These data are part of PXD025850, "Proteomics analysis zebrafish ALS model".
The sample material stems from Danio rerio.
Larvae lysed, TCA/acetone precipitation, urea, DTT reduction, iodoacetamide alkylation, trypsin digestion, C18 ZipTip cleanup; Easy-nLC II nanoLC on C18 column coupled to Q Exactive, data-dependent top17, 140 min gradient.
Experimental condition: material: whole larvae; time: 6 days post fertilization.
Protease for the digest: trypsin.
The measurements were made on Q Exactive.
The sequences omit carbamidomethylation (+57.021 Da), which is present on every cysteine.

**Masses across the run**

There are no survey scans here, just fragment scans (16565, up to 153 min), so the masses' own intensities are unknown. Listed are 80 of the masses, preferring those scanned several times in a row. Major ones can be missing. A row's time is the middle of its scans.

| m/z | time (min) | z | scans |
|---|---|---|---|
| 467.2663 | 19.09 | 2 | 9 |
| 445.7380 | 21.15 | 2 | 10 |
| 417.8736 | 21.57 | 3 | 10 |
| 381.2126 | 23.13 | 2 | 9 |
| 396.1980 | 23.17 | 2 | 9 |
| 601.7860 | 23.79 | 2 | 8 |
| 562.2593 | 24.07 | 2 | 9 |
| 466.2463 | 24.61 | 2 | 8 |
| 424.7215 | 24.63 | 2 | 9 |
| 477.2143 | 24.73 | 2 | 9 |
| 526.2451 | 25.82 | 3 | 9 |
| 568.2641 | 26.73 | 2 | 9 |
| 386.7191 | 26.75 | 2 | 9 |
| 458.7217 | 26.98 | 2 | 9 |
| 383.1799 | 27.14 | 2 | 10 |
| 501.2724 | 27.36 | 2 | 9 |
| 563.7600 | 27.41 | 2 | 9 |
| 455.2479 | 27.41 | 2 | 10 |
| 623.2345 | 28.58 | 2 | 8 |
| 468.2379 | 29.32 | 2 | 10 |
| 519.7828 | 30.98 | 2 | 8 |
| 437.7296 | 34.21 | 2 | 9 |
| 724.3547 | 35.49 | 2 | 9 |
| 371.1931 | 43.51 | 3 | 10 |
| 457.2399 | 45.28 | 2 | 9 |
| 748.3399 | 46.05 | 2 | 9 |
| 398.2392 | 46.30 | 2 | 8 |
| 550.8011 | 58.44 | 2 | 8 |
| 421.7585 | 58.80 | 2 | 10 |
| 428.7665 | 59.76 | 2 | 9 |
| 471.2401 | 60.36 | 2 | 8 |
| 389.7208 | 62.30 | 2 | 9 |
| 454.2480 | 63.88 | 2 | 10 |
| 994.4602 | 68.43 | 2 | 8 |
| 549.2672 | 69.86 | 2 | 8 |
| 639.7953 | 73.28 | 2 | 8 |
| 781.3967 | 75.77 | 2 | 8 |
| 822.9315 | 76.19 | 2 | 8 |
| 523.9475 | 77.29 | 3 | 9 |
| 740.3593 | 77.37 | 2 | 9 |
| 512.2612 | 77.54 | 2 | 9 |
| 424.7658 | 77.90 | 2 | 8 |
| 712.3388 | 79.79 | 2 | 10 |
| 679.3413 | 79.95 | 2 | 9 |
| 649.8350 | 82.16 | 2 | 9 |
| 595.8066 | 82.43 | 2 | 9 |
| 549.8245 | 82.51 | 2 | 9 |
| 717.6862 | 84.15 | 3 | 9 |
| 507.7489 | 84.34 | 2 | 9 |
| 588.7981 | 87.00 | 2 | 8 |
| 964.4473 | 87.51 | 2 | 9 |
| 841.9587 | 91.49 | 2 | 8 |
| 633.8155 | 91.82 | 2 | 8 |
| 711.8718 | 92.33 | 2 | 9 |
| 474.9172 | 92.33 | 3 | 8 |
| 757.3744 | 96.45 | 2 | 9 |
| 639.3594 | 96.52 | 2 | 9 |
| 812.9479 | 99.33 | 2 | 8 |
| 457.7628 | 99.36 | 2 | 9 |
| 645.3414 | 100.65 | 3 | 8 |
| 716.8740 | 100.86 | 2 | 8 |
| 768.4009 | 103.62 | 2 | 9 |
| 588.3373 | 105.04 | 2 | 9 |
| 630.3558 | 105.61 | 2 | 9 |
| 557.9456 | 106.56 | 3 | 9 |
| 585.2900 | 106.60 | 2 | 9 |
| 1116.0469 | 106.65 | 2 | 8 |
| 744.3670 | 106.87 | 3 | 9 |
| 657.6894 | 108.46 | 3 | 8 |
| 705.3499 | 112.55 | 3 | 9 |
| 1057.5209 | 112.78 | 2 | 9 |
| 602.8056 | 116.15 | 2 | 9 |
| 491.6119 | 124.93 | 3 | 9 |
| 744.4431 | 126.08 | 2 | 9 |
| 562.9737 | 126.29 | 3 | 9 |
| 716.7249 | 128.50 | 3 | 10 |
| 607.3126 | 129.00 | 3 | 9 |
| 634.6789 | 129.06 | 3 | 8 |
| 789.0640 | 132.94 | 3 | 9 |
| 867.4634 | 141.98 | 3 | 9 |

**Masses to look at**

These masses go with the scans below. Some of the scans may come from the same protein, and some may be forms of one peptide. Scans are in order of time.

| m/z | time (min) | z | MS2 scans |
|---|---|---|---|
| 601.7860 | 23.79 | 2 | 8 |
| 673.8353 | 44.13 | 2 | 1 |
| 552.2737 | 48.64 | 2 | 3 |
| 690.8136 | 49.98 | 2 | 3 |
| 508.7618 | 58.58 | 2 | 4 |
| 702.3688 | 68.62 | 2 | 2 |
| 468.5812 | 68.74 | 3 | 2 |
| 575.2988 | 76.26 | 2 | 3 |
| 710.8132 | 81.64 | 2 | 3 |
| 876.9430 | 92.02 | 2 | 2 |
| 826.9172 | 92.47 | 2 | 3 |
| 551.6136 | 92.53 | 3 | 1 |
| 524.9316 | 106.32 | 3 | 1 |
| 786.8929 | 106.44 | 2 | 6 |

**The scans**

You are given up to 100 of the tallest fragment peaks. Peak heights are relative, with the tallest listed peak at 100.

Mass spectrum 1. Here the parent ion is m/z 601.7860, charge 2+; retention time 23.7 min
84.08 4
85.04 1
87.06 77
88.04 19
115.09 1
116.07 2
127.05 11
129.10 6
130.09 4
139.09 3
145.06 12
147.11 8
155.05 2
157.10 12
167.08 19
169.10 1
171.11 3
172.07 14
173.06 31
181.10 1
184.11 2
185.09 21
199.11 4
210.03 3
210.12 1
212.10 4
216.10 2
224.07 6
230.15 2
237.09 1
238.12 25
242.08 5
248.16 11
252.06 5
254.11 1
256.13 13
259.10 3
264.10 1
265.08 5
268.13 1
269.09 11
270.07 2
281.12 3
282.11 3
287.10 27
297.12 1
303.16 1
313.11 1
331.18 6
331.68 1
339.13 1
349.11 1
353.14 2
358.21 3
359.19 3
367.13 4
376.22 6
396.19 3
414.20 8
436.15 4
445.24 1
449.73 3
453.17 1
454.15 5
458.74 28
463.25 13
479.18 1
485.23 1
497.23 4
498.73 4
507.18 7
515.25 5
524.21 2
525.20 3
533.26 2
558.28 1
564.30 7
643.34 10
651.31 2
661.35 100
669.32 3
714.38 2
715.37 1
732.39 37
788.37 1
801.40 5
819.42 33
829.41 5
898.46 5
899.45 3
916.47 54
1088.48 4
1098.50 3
Candidate peptides:
1. DGNPSAPTSQTK (confidence 0.99)
Ion assignments: [(147.11, "y1"), (248.16, "y2"), (376.22, "y3"), (463.25, "y4"), (564.30, "y5"), (661.35, "y6"), (331.18, "y6^2"), (732.39, "y7"), (819.42, "y8"), (916.47, "y9"), (458.74, "y9^2"), (173.06, "b2"), (287.10, "b3"), (129.10, "y1-H2O"), (130.09, "y1-NH3"), (230.15, "y2-H2O"), (358.21, "y3-H2O"), (359.19, "y3-NH3"), (445.24, "y4-H2O"), (643.34, "y6-H2O"), (714.38, "y7-H2O"), (715.37, "y7-NH3"), (801.40, "y8-H2O"), (898.46, "y9-H2O"), (899.45, "y9-NH3"), (449.73, "y9-H2O^2"), (155.05, "b2-H2O"), (269.09, "b3-H2O"), (270.07, "b3-NH3"), (367.13, "b4-NH3"), (453.17, "b5-H2O"), (454.15, "b5-NH3"), (524.21, "b6-H2O"), (525.20, "b6-NH3"), (88.04, "a1"), (145.06, "a2"), (259.10, "a3"), (157.10, "internal-PS-CO"), (167.08, "internal-PS-H2O"), (169.10, "internal-AP"), (171.11, "internal-PT-CO"), (172.07, "internal-GN"), (181.10, "internal-PT-H2O"), (184.11, "internal-NP-CO"), (185.09, "internal-PS"), (199.11, "internal-PT"), (212.10, "internal-NP"), (216.10, "internal-SQ"), (238.12, "internal-PSA-H2O"), (256.13, "internal-PSA"), (414.20, "internal-PTSQ"), (515.25, "internal-PTSQT"), (84.08, "K-NH3 immonium"), (87.06, "N immonium")]

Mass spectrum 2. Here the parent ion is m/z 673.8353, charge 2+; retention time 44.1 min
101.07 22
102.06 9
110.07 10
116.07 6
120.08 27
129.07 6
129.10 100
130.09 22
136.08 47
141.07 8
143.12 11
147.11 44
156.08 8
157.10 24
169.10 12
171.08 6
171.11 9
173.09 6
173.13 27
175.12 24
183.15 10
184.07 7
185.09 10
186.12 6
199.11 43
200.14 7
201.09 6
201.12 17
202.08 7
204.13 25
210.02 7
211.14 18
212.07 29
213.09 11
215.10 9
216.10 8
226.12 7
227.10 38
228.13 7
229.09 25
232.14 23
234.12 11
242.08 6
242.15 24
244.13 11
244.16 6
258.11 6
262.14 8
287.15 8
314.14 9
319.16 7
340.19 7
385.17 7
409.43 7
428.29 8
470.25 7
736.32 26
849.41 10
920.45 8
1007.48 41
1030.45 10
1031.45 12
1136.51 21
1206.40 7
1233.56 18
Candidate peptides:
1. IPESAICGEKDK (confidence 0.99)
Ion assignments: [(147.11, "y1"), (262.14, "y2"), (736.32, "y6"), (849.41, "y7"), (920.45, "y8"), (1007.48, "y9"), (1136.51, "y10"), (1233.56, "y11"), (211.14, "b2"), (340.19, "b3"), (129.10, "y1-H2O"), (130.09, "y1-NH3"), (244.13, "y2-H2O"), (183.15, "a2"), (314.14, "internal-PES"), (385.17, "internal-PESA"), (102.06, "E immonium")]

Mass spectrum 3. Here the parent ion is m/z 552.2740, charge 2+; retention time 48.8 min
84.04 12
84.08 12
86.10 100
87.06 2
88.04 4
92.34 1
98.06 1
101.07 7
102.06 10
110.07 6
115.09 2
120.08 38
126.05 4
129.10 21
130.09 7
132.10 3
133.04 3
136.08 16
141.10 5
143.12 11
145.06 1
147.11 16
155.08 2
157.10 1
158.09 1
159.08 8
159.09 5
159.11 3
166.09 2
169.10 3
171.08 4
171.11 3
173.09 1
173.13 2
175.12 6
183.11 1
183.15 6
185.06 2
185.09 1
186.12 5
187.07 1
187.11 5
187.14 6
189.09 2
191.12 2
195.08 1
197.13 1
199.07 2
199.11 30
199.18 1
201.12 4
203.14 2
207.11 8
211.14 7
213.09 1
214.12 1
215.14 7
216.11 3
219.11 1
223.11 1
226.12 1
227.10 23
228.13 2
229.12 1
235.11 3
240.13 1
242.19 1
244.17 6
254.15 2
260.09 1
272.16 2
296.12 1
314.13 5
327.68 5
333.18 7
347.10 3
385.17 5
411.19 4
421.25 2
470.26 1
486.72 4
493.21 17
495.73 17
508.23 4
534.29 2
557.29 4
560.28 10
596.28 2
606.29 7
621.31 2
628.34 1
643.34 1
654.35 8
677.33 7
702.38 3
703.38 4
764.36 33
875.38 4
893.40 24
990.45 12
Against scan 2, the neutral mass is about 243.12 Da lighter. Shared peaks include that scan's b2 and y1. Moved by the same mass: scan 2's y6 to 493.21 (y4 here), y7 to 606.29 (y5 here), y8 to 677.33 (y6 here), y9 to 764.36 (y7 here), y10 to 893.40 (y8 here).
Candidate peptides:
1. IPESAICGEK (confidence 0.99)
Ion assignments: [(147.11, "y1"), (333.18, "y3"), (493.21, "y4"), (606.29, "y5"), (677.33, "y6"), (764.36, "y7"), (893.40, "y8"), (990.45, "y9"), (495.73, "y9^2"), (211.14, "b2"), (129.10, "y1-H2O"), (130.09, "y1-NH3"), (875.38, "y8-H2O"), (486.72, "y9-H2O^2"), (183.15, "a2"), (254.15, "internal-SAI-H2O"), (272.16, "internal-SAI"), (296.12, "internal-PES-H2O"), (314.13, "internal-PES"), (347.10, "internal-CGE"), (385.17, "internal-PESA"), (84.04, "E-H2O immonium"), (84.08, "K-NH3 immonium"), (86.10, "L/I immonium"), (102.06, "E immonium"), (133.04, "C(cam) immonium")]

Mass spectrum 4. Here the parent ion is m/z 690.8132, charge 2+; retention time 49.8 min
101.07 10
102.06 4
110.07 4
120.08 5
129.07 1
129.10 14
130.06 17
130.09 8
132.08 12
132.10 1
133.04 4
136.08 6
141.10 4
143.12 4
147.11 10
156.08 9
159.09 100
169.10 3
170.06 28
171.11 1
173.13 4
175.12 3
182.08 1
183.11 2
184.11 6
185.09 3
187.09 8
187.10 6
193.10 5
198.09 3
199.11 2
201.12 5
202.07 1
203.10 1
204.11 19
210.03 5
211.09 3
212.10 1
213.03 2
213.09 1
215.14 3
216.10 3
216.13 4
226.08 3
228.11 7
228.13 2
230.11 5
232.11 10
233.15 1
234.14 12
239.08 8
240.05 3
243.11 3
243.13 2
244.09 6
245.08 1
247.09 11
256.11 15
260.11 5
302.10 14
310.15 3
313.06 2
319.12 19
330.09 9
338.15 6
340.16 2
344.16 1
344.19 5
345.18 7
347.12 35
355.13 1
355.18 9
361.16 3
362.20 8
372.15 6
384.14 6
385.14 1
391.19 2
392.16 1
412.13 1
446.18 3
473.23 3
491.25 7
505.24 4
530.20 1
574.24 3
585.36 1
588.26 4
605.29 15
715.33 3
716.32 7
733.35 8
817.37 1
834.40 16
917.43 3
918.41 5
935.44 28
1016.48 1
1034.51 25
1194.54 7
Candidate peptides:
1. WCVTTQNEQSK (confidence 0.99)
Ion assignments: [(147.11, "y1"), (234.14, "y2"), (362.20, "y3"), (491.25, "y4"), (605.29, "y5"), (733.35, "y6"), (834.40, "y7"), (935.44, "y8"), (1034.51, "y9"), (1194.54, "y10"), (347.12, "b2"), (446.18, "b3"), (129.10, "y1-H2O"), (130.09, "y1-NH3"), (216.13, "y2-H2O"), (344.19, "y3-H2O"), (345.18, "y3-NH3"), (473.23, "y4-H2O"), (588.26, "y5-NH3"), (715.33, "y6-H2O"), (716.32, "y6-NH3"), (817.37, "y7-NH3"), (917.43, "y8-H2O"), (918.41, "y8-NH3"), (319.12, "a2"), (173.13, "internal-VT-CO"), (183.11, "internal-VT-H2O"), (185.09, "internal-TT-H2O"), (198.09, "internal-QS-H2O"), (201.12, "internal-VT"), (203.10, "internal-TT"), (212.10, "internal-TQ-H2O"), (216.10, "internal-QS"), (226.08, "internal-NE-H2O"), (230.11, "internal-TQ"), (232.11, "internal-CV-CO"), (243.11, "internal-QN"), (244.09, "internal-NE"), (260.11, "internal-CV"), (344.16, "internal-TQN"), (361.16, "internal-CVT"), (372.15, "internal-QNE"), (101.07, "Q immonium"), (102.06, "E immonium"), (133.04, "C(cam) immonium"), (159.09, "W immonium")]

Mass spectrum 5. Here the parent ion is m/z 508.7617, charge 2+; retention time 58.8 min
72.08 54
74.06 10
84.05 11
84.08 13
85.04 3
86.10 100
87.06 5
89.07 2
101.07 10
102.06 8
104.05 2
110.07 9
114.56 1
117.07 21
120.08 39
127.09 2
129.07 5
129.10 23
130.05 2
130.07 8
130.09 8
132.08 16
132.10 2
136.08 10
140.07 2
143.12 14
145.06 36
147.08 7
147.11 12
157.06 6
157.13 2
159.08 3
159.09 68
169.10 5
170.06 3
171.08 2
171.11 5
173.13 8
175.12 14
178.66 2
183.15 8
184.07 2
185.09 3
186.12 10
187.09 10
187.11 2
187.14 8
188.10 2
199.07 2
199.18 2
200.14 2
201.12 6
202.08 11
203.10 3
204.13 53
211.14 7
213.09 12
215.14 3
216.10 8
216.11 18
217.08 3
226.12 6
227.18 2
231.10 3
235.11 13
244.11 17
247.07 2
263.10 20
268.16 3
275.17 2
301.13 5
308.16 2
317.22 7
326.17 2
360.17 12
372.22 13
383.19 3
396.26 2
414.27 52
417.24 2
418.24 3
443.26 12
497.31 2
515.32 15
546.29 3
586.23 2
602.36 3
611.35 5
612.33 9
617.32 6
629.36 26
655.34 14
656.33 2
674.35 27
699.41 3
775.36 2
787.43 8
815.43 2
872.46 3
Candidate peptides:
1. SGGWNTPIGK (confidence 0.99)
Ion assignments: [(147.11, "y1"), (204.13, "y2"), (317.22, "y3"), (414.27, "y4"), (515.32, "y5"), (629.36, "y6"), (815.43, "y7"), (872.46, "y8"), (145.06, "b2"), (202.08, "b3"), (129.10, "y1-H2O"), (130.09, "y1-NH3"), (186.12, "y2-H2O"), (187.11, "y2-NH3"), (396.26, "y4-H2O"), (497.31, "y5-H2O"), (611.35, "y6-H2O"), (612.33, "y6-NH3"), (184.07, "b3-H2O"), (117.07, "a2"), (143.12, "internal-IG-CO"), (171.11, "internal-IG"), (183.15, "internal-PI-CO"), (188.10, "internal-NT-CO"), (211.14, "internal-PI"), (216.10, "internal-NT"), (216.11, "internal-GW-CO"), (244.11, "internal-GW"), (268.16, "internal-PIG"), (301.13, "internal-WN"), (74.06, "T immonium"), (84.08, "K-NH3 immonium"), (86.10, "L/I immonium"), (87.06, "N immonium"), (159.09, "W immonium")]

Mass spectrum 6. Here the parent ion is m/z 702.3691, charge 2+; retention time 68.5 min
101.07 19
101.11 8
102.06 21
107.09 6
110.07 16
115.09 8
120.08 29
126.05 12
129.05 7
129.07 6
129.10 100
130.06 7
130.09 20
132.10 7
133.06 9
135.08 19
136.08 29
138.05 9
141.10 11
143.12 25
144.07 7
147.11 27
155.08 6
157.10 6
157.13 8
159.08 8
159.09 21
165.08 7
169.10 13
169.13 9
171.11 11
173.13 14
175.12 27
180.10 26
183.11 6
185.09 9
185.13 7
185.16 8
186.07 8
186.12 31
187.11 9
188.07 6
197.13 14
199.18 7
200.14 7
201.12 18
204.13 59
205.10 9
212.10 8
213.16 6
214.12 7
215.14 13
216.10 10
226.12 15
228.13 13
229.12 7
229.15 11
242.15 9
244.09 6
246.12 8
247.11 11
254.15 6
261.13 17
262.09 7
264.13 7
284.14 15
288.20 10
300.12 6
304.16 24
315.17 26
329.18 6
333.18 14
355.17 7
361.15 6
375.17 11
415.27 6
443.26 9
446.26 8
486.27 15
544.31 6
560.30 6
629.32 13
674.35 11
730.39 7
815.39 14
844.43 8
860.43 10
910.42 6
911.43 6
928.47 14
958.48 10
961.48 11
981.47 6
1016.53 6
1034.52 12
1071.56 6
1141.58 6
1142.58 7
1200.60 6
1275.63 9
Candidate peptides:
1. KGSGLTWNNLEGK (confidence 0.99)
Ion assignments: [(147.11, "y1"), (204.13, "y2"), (333.18, "y3"), (446.26, "y4"), (560.30, "y5"), (674.35, "y6"), (860.43, "y7"), (961.48, "y8"), (1275.63, "y12"), (186.12, "b2"), (443.26, "b5"), (544.31, "b6"), (730.39, "b7"), (844.43, "b8"), (958.48, "b9"), (1071.56, "b10"), (1200.60, "b11"), (129.10, "y1-H2O"), (130.09, "y1-NH3"), (187.11, "y2-NH3"), (315.17, "y3-H2O"), (169.10, "b2-NH3"), (101.11, "a1"), (415.27, "a5"), (102.06, "E immonium"), (159.09, "W immonium")]

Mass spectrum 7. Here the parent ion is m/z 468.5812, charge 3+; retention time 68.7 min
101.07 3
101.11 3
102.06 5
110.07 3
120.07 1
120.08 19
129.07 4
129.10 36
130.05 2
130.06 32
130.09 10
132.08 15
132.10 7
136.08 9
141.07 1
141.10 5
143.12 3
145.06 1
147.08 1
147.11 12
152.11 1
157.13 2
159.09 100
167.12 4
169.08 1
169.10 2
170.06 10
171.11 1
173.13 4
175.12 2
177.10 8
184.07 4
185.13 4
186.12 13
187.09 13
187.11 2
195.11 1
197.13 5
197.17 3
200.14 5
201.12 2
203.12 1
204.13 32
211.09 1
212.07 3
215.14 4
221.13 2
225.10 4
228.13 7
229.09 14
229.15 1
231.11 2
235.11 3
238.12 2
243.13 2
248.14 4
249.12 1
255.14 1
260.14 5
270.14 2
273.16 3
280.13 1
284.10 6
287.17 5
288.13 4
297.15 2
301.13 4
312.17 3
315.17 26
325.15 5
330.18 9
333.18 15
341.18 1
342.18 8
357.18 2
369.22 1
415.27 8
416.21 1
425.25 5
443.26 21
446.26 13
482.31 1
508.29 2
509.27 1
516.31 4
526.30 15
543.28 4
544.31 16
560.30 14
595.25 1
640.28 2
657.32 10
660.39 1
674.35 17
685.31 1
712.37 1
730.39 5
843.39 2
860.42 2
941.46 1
The same neutral mass as scan 6, at another charge and at about the same time. Shared peaks include scan 6's b7, y1, y2, y3, y4, y5, y6 and y7.
Candidate peptides:
1. KGSGLTWNNLEGK (confidence 0.99)
Ion assignments: [(147.11, "y1"), (204.13, "y2"), (333.18, "y3"), (446.26, "y4"), (560.30, "y5"), (674.35, "y6"), (860.42, "y7"), (186.12, "b2"), (273.16, "b3"), (330.18, "b4"), (443.26, "b5"), (544.31, "b6"), (730.39, "b7"), (129.10, "y1-H2O"), (130.09, "y1-NH3"), (187.11, "y2-NH3"), (315.17, "y3-H2O"), (543.28, "y5-NH3"), (657.32, "y6-NH3"), (843.39, "y7-NH3"), (169.10, "b2-NH3"), (255.14, "b3-H2O"), (312.17, "b4-H2O"), (425.25, "b5-H2O"), (526.30, "b6-H2O"), (712.37, "b7-H2O"), (101.11, "a1"), (415.27, "a5"), (516.31, "a6"), (143.12, "internal-GL-CO"), (145.06, "internal-GS"), (171.11, "internal-GL"), (197.13, "internal-LT-H2O"), (200.14, "internal-NL-CO"), (215.14, "internal-LT"), (228.13, "internal-NL"), (229.09, "internal-NN"), (243.13, "internal-LE"), (260.14, "internal-TW-CO"), (288.13, "internal-TW"), (301.13, "internal-WN"), (342.18, "internal-NNL"), (357.18, "internal-NLE"), (102.06, "E immonium"), (159.09, "W immonium")]

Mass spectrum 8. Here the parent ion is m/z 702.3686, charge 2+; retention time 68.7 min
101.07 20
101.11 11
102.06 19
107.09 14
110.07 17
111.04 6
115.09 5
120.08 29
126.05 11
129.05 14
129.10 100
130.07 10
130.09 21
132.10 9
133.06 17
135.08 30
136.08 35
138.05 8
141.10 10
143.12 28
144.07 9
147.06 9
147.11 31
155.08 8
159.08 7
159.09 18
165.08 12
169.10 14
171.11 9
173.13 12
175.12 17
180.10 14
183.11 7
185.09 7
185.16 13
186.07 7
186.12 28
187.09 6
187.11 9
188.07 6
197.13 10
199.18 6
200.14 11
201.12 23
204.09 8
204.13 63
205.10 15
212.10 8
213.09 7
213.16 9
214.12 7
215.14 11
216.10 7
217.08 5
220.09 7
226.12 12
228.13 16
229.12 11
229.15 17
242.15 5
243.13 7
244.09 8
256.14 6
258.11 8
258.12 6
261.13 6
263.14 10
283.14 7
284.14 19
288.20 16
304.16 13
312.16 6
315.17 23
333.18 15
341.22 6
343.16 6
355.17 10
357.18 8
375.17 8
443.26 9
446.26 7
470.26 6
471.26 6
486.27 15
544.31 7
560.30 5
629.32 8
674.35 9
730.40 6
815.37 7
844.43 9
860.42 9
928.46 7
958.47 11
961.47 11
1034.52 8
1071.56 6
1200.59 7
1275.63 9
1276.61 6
Same neutral mass as scan 7, in a different charge state and at about the same time. Shared peaks include scan 7's b7, y1, y2, y3, y4, y5, y6 and y7.
Candidate peptides:
1. KGSGLTWNNLEGK (confidence 0.99)
Ion assignments: [(147.11, "y1"), (204.13, "y2"), (333.18, "y3"), (446.26, "y4"), (560.30, "y5"), (674.35, "y6"), (860.42, "y7"), (961.47, "y8"), (1275.63, "y12"), (186.12, "b2"), (443.26, "b5"), (544.31, "b6"), (730.40, "b7"), (844.43, "b8"), (958.47, "b9"), (1071.56, "b10"), (1200.59, "b11"), (629.32, "b12^2"), (129.10, "y1-H2O"), (130.09, "y1-NH3"), (187.11, "y2-NH3"), (315.17, "y3-H2O"), (169.10, "b2-NH3"), (101.11, "a1"), (357.18, "internal-NLE"), (102.06, "E immonium"), (159.09, "W immonium")]

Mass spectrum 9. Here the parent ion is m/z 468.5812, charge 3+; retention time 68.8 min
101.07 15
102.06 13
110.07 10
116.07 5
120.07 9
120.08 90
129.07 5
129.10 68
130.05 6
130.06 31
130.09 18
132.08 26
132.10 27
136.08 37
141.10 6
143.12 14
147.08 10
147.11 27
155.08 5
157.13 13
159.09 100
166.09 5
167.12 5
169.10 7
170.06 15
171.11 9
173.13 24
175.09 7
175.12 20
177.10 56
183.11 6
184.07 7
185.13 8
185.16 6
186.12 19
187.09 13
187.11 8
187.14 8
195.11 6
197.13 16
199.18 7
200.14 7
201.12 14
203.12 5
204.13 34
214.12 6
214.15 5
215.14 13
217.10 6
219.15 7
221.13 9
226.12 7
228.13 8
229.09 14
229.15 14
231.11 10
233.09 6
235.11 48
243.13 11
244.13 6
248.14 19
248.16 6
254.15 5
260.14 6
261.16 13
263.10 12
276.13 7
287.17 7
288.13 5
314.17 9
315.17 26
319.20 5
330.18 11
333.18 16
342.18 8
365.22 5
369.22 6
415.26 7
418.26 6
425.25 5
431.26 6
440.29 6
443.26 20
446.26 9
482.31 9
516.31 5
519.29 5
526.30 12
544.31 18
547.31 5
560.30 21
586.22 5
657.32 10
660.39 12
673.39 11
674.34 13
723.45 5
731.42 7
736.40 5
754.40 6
The same precursor as scan 7 and at about the same time. The peaks in common include that scan's b5, b6, y1, y2, y3, y4, y5 and y6.
Candidate peptides:
1. KGSGLTWNNLEGK (confidence 0.99)
Ion assignments: [(147.11, "y1"), (204.13, "y2"), (333.18, "y3"), (446.26, "y4"), (560.30, "y5"), (674.34, "y6"), (186.12, "b2"), (330.18, "b4"), (443.26, "b5"), (544.31, "b6"), (129.10, "y1-H2O"), (130.09, "y1-NH3"), (187.11, "y2-NH3"), (315.17, "y3-H2O"), (657.32, "y6-NH3"), (169.10, "b2-NH3"), (425.25, "b5-H2O"), (526.30, "b6-H2O"), (415.26, "a5"), (516.31, "a6"), (342.18, "internal-NNL"), (102.06, "E immonium"), (159.09, "W immonium")]

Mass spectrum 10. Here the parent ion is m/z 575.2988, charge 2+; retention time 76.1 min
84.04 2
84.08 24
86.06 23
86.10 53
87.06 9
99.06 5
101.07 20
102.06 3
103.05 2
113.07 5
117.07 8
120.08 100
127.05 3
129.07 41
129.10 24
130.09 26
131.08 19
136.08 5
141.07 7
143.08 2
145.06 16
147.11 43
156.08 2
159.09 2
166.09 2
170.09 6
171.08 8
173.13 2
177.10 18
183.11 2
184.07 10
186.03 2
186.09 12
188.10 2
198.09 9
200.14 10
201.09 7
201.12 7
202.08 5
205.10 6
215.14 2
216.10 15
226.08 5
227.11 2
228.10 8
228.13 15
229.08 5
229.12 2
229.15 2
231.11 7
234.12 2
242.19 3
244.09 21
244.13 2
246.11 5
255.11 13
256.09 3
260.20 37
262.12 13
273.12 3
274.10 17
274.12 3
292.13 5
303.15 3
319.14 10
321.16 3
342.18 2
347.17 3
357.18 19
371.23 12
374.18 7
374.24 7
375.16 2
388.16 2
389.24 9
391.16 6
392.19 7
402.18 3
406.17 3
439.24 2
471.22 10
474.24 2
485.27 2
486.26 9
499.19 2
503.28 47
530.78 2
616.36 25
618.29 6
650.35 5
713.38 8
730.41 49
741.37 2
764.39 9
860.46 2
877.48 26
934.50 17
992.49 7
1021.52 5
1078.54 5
Candidate peptides:
1. AGSGFNINELK (confidence 0.99)
Ion assignments: [(147.11, "y1"), (260.20, "y2"), (389.24, "y3"), (503.28, "y4"), (616.36, "y5"), (730.41, "y6"), (877.48, "y7"), (439.24, "y7^2"), (934.50, "y8"), (1021.52, "y9"), (1078.54, "y10"), (129.07, "b2"), (216.10, "b3"), (273.12, "b4"), (129.10, "y1-H2O"), (130.09, "y1-NH3"), (242.19, "y2-H2O"), (371.23, "y3-H2O"), (485.27, "y4-H2O"), (486.26, "y4-NH3"), (713.38, "y6-NH3"), (860.46, "y7-NH3"), (530.78, "y10-H2O^2"), (198.09, "b3-H2O"), (255.11, "b4-H2O"), (402.18, "b5-H2O"), (101.07, "a2"), (188.10, "a3"), (117.07, "internal-GS-CO"), (127.05, "internal-GS-H2O"), (145.06, "internal-GS"), (177.10, "internal-GF-CO"), (184.07, "internal-GSG-H2O"), (200.14, "internal-NI-CO"), (202.08, "internal-GSG"), (205.10, "internal-GF"), (226.08, "internal-NE-H2O"), (228.13, "internal-NI"), (234.12, "internal-FN-CO"), (244.09, "internal-NE"), (262.12, "internal-FN"), (292.13, "internal-SGF"), (319.14, "internal-GFN"), (342.18, "internal-NIN"), (357.18, "internal-INE"), (406.17, "internal-SGFN"), (471.22, "internal-NINE"), (84.04, "E-H2O immonium"), (84.08, "K-NH3 immonium"), (86.10, "L/I immonium"), (87.06, "N immonium"), (102.06, "E immonium"), (120.08, "F immonium")]

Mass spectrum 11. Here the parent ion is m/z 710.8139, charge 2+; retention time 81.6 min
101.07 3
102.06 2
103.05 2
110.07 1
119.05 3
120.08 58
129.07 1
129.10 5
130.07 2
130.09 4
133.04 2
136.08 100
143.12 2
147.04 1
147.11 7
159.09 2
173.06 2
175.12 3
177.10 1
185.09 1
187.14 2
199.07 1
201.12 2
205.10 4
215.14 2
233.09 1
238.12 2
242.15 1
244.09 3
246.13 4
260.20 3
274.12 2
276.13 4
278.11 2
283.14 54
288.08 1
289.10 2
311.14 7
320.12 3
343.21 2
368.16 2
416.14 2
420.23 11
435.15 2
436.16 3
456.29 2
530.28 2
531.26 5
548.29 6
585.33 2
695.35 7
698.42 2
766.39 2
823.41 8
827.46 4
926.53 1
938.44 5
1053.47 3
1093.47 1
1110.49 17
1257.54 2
Candidate peptides:
1. YFGDDGAFQCLK (confidence 0.99)
Ion assignments: [(147.11, "y1"), (260.20, "y2"), (420.23, "y3"), (548.29, "y4"), (695.35, "y5"), (766.39, "y6"), (823.41, "y7"), (938.44, "y8"), (1053.47, "y9"), (1110.49, "y10"), (1257.54, "y11"), (311.14, "b2"), (368.16, "b3"), (129.10, "y1-H2O"), (130.09, "y1-NH3"), (530.28, "y4-H2O"), (531.26, "y4-NH3"), (1093.47, "y10-NH3"), (283.14, "a2"), (129.07, "internal-GA"), (173.06, "internal-GD"), (177.10, "internal-FG-CO"), (205.10, "internal-FG"), (244.09, "internal-DGA"), (246.13, "internal-CL-CO"), (274.12, "internal-CL"), (276.13, "internal-FQ"), (288.08, "internal-GDD"), (289.10, "internal-QC"), (320.12, "internal-FGD"), (435.15, "internal-FGDD"), (436.16, "internal-FQC"), (101.07, "Q immonium"), (120.08, "F immonium"), (133.04, "C(cam) immonium"), (136.08, "Y immonium")]

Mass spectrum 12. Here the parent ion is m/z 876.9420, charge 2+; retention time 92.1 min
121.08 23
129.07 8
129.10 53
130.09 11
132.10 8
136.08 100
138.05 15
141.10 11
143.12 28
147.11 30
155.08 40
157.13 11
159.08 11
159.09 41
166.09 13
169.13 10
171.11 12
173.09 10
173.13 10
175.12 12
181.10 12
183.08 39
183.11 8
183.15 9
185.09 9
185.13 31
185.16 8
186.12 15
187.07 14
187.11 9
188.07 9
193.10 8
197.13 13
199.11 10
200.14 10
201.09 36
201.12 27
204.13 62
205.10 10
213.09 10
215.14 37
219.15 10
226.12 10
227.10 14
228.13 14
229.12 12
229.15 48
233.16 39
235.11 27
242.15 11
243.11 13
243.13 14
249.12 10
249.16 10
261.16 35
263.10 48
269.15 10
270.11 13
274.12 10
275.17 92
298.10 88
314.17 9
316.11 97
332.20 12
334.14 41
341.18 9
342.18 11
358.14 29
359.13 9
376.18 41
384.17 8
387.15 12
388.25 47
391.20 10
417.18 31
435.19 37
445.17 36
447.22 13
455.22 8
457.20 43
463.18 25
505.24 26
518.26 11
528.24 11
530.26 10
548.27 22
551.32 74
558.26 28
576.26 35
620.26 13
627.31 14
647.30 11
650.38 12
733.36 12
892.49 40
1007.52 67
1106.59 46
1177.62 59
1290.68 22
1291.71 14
Candidate peptides:
1. EADFLAVDGGQVYIAGK (confidence 0.99)
Ion assignments: [(147.11, "y1"), (204.13, "y2"), (275.17, "y3"), (388.25, "y4"), (551.32, "y5"), (650.38, "y6"), (892.49, "y9"), (1007.52, "y10"), (1106.59, "y11"), (1177.62, "y12"), (201.09, "b2"), (316.11, "b3"), (463.18, "b4"), (576.26, "b5"), (647.30, "b6"), (129.10, "y1-H2O"), (130.09, "y1-NH3"), (186.12, "y2-H2O"), (187.11, "y2-NH3"), (183.08, "b2-H2O"), (298.10, "b3-H2O"), (445.17, "b4-H2O"), (558.26, "b5-H2O"), (173.09, "a2"), (435.19, "a4"), (548.27, "a5"), (129.07, "internal-AG"), (143.12, "internal-AV-CO"), (157.13, "internal-LA-CO"), (159.08, "internal-AD-CO"), (171.11, "internal-AV"), (185.13, "internal-LA"), (187.07, "internal-AD"), (200.14, "internal-QV-CO"), (228.13, "internal-QV"), (233.16, "internal-FL-CO"), (235.11, "internal-DF-CO"), (242.15, "internal-IAG"), (243.11, "internal-GGQ"), (261.16, "internal-FL"), (263.10, "internal-DF"), (332.20, "internal-FLA"), (334.14, "internal-ADF"), (342.18, "internal-GGQV"), (358.14, "internal-DGGQ"), (376.18, "internal-DFL"), (391.20, "internal-QVY"), (447.22, "internal-ADFL"), (136.08, "Y immonium")]

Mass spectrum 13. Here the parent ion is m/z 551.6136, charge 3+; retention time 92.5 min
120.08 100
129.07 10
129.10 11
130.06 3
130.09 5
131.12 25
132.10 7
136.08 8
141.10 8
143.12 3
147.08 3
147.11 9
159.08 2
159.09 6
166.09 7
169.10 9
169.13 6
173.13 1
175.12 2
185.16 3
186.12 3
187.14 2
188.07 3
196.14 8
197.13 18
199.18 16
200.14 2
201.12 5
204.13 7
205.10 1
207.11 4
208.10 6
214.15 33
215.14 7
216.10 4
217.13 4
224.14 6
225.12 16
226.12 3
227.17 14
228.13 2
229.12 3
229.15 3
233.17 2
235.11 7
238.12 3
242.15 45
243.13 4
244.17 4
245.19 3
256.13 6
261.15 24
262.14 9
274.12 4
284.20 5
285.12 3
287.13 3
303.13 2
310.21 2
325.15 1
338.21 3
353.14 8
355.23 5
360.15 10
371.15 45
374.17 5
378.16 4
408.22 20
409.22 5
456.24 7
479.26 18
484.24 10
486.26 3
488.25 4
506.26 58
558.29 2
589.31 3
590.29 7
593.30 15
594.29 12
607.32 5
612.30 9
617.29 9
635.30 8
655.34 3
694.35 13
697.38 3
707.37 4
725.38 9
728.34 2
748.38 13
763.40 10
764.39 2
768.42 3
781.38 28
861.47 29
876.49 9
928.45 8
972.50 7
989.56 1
Candidate peptides:
1. QIPASDLFSSQAFGGK (confidence 0.99)
Ion assignments: [(147.11, "y1"), (204.13, "y2"), (261.15, "y3"), (408.22, "y4"), (479.26, "y5"), (607.32, "y6"), (694.35, "y7"), (781.38, "y8"), (928.45, "y9"), (242.15, "b2"), (612.30, "b6"), (725.38, "b7"), (129.10, "y1-H2O"), (130.09, "y1-NH3"), (186.12, "y2-H2O"), (590.29, "y6-NH3"), (224.14, "b2-H2O"), (225.12, "b2-NH3"), (594.29, "b6-H2O"), (707.37, "b7-H2O"), (214.15, "a2"), (697.38, "a7"), (238.12, "internal-PAS-H2O"), (256.13, "internal-PAS"), (285.12, "internal-SSQ-H2O"), (287.13, "internal-SQA"), (303.13, "internal-SSQ"), (371.15, "internal-PASD"), (374.17, "internal-SSQA"), (484.24, "internal-PASDL"), (120.08, "F immonium")]
Probably co-isolated: LQLLEPFDK (2+, m/z 551.81): y2 262.14, b3 355.23, y4 506.26, y5 635.30, y6 748.38, y7 861.47

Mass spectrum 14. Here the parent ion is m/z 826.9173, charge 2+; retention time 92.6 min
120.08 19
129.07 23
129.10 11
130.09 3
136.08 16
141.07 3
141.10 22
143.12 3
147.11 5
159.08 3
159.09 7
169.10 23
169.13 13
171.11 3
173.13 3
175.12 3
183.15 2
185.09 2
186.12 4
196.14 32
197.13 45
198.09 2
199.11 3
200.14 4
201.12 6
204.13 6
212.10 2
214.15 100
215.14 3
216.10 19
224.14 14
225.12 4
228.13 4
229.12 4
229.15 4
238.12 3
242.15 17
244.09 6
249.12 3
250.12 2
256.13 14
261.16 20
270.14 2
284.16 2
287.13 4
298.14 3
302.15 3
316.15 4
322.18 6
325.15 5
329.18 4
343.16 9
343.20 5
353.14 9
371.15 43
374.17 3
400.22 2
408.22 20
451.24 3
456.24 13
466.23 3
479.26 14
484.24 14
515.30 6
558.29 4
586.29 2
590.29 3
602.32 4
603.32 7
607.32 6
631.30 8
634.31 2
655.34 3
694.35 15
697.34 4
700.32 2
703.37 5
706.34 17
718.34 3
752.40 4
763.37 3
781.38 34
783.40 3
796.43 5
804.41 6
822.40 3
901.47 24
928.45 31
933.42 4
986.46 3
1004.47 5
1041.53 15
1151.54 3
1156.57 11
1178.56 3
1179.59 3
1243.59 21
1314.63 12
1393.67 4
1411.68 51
Same neutral mass as scan 13, at another charge and at about the same time. The peaks in common include scan 13's y2, y3, y4, y5, y6, y7, y8 and y9.
Candidate peptides:
1. QIPASDLFSSQAFGGK (confidence 0.99)
Ion assignments: [(147.11, "y1"), (204.13, "y2"), (261.16, "y3"), (408.22, "y4"), (479.26, "y5"), (607.32, "y6"), (694.35, "y7"), (781.38, "y8"), (928.45, "y9"), (1041.53, "y10"), (1156.57, "y11"), (1243.59, "y12"), (1314.63, "y13"), (1411.68, "y14"), (706.34, "y14^2"), (242.15, "b2"), (129.10, "y1-H2O"), (130.09, "y1-NH3"), (186.12, "y2-H2O"), (590.29, "y6-NH3"), (763.37, "y8-H2O"), (1393.67, "y14-H2O"), (697.34, "y14-H2O^2"), (224.14, "b2-H2O"), (225.12, "b2-NH3"), (322.18, "b3-NH3"), (214.15, "a2"), (141.07, "internal-AS-H2O"), (141.10, "internal-PA-CO"), (159.08, "internal-AS"), (169.10, "internal-PA"), (198.09, "internal-SQ-H2O"), (201.12, "internal-DL-CO"), (216.10, "internal-SQ"), (229.12, "internal-DL"), (238.12, "internal-PAS-H2O"), (256.13, "internal-PAS"), (287.13, "internal-SQA"), (298.14, "internal-SDL-H2O"), (316.15, "internal-SDL"), (371.15, "internal-PASD"), (374.17, "internal-SSQA"), (484.24, "internal-PASDL"), (631.30, "internal-PASDLF"), (120.08, "F immonium")]

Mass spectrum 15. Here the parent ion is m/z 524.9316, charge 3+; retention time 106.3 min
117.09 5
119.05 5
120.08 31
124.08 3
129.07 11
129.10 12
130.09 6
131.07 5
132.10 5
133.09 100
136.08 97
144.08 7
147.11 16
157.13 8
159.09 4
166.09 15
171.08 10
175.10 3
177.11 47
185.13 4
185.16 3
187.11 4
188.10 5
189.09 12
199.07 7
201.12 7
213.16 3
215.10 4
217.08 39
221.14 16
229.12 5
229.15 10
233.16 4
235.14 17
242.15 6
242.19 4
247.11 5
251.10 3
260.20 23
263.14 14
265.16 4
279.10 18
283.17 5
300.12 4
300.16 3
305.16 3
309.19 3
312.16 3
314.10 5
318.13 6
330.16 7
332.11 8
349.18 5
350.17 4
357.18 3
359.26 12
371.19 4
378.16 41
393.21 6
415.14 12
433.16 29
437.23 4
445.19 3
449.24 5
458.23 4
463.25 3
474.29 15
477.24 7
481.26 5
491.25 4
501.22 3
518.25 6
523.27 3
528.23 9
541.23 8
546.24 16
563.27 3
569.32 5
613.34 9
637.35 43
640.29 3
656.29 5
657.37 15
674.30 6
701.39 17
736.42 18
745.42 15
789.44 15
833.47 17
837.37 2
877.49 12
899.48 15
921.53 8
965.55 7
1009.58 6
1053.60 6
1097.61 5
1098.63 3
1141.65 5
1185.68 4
Candidate peptides:
1. TDTDLQYVYDVLK (confidence 0.99)
Ion assignments: [(147.11, "y1"), (260.20, "y2"), (359.26, "y3"), (474.29, "y4"), (637.35, "y5"), (736.42, "y6"), (899.48, "y7"), (491.25, "y12^3"), (217.08, "b2"), (318.13, "b3"), (433.16, "b4"), (546.24, "b5"), (674.30, "b6"), (837.37, "b7"), (129.10, "y1-H2O"), (130.09, "y1-NH3"), (242.19, "y2-H2O"), (199.07, "b2-H2O"), (300.12, "b3-H2O"), (415.14, "b4-H2O"), (528.23, "b5-H2O"), (656.29, "b6-H2O"), (189.09, "a2"), (518.25, "a5"), (312.16, "internal-TDL-H2O"), (314.10, "internal-DTD-H2O"), (330.16, "internal-TDL"), (332.11, "internal-DTD"), (357.18, "internal-DLQ"), (378.16, "internal-VYD"), (445.19, "internal-DTDL"), (458.23, "internal-TDLQ"), (477.24, "internal-VYDV"), (541.23, "internal-YVYD"), (136.08, "Y immonium")]

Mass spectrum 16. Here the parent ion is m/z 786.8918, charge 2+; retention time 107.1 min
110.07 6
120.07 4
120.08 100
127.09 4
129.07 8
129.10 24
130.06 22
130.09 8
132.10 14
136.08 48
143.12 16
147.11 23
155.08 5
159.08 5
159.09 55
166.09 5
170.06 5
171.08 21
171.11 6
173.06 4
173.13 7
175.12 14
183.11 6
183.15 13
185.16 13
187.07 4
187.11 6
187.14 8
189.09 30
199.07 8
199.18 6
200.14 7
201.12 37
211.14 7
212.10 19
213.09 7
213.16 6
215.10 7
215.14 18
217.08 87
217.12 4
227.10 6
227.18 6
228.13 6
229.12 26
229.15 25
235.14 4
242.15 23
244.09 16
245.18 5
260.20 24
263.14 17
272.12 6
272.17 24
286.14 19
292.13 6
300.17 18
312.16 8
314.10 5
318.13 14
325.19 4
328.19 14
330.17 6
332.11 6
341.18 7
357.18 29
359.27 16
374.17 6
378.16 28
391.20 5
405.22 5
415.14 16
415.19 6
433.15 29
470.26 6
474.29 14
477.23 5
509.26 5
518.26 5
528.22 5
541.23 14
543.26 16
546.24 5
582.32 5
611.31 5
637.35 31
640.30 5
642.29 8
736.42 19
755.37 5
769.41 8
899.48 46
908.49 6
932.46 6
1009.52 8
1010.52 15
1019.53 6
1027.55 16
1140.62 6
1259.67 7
Same neutral mass as scan 15, in a different charge state. The peaks in common include that scan's b5, y1, y2, y3, y4, y5, y6 and y7.
Candidate peptides:
1. TDTDLQYVYDVLK (confidence 0.99)
Ion assignments: [(147.11, "y1"), (260.20, "y2"), (359.27, "y3"), (474.29, "y4"), (637.35, "y5"), (736.42, "y6"), (899.48, "y7"), (1027.55, "y8"), (1140.62, "y9"), (217.08, "b2"), (318.13, "b3"), (433.15, "b4"), (546.24, "b5"), (129.10, "y1-H2O"), (130.09, "y1-NH3"), (1009.52, "y8-H2O"), (1010.52, "y8-NH3"), (199.07, "b2-H2O"), (415.14, "b4-H2O"), (528.22, "b5-H2O"), (189.09, "a2"), (314.10, "internal-DTD-H2O"), (328.19, "internal-DVL"), (332.11, "internal-DTD"), (357.18, "internal-DLQ"), (378.16, "internal-VYD"), (391.20, "internal-QYV"), (405.22, "internal-LQY"), (477.23, "internal-VYDV"), (541.23, "internal-YVYD"), (136.08, "Y immonium")]

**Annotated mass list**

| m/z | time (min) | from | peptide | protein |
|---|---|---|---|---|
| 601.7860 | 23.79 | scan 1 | DGNPSAPTSQTK | tfa |
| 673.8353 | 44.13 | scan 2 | IPESAICGEKDK | tfa |
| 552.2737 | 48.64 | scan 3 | IPESAICGEK | tfa |
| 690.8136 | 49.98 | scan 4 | WCVTTQNEQSK | tfa |
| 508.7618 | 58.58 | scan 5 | SGGWNTPIGK | tfa |
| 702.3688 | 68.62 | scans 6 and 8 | KGSGLTWNNLEGK | tfa |
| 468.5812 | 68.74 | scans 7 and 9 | KGSGLTWNNLEGK | tfa |
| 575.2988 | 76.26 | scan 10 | AGSGFNINELK | tfa |
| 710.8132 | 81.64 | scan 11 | YFGDDGAFQCLK | tfa |
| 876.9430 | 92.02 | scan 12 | EADFLAVDGGQVYIAGK | tfa |
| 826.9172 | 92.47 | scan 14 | QIPASDLFSSQAFGGK | tfa |
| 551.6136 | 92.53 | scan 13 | QIPASDLFSSQAFGGK | tfa |
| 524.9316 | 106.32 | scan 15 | TDTDLQYVYDVLK | tfa |
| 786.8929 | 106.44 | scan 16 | TDTDLQYVYDVLK | tfa |

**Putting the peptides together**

- Scans 1, 2, 3, 4, 5, 6, 7, 8, 9, 10, 11, 12, 13, 14, 15 and 16: 11 peptides of Serotransferrin (tfa, B8JL43). These scans cover residues 27-37, 108-118, 130-139, 196-207, 261-289, 326-337, 378-394, 428-440 and 455-466 of its 673 residues.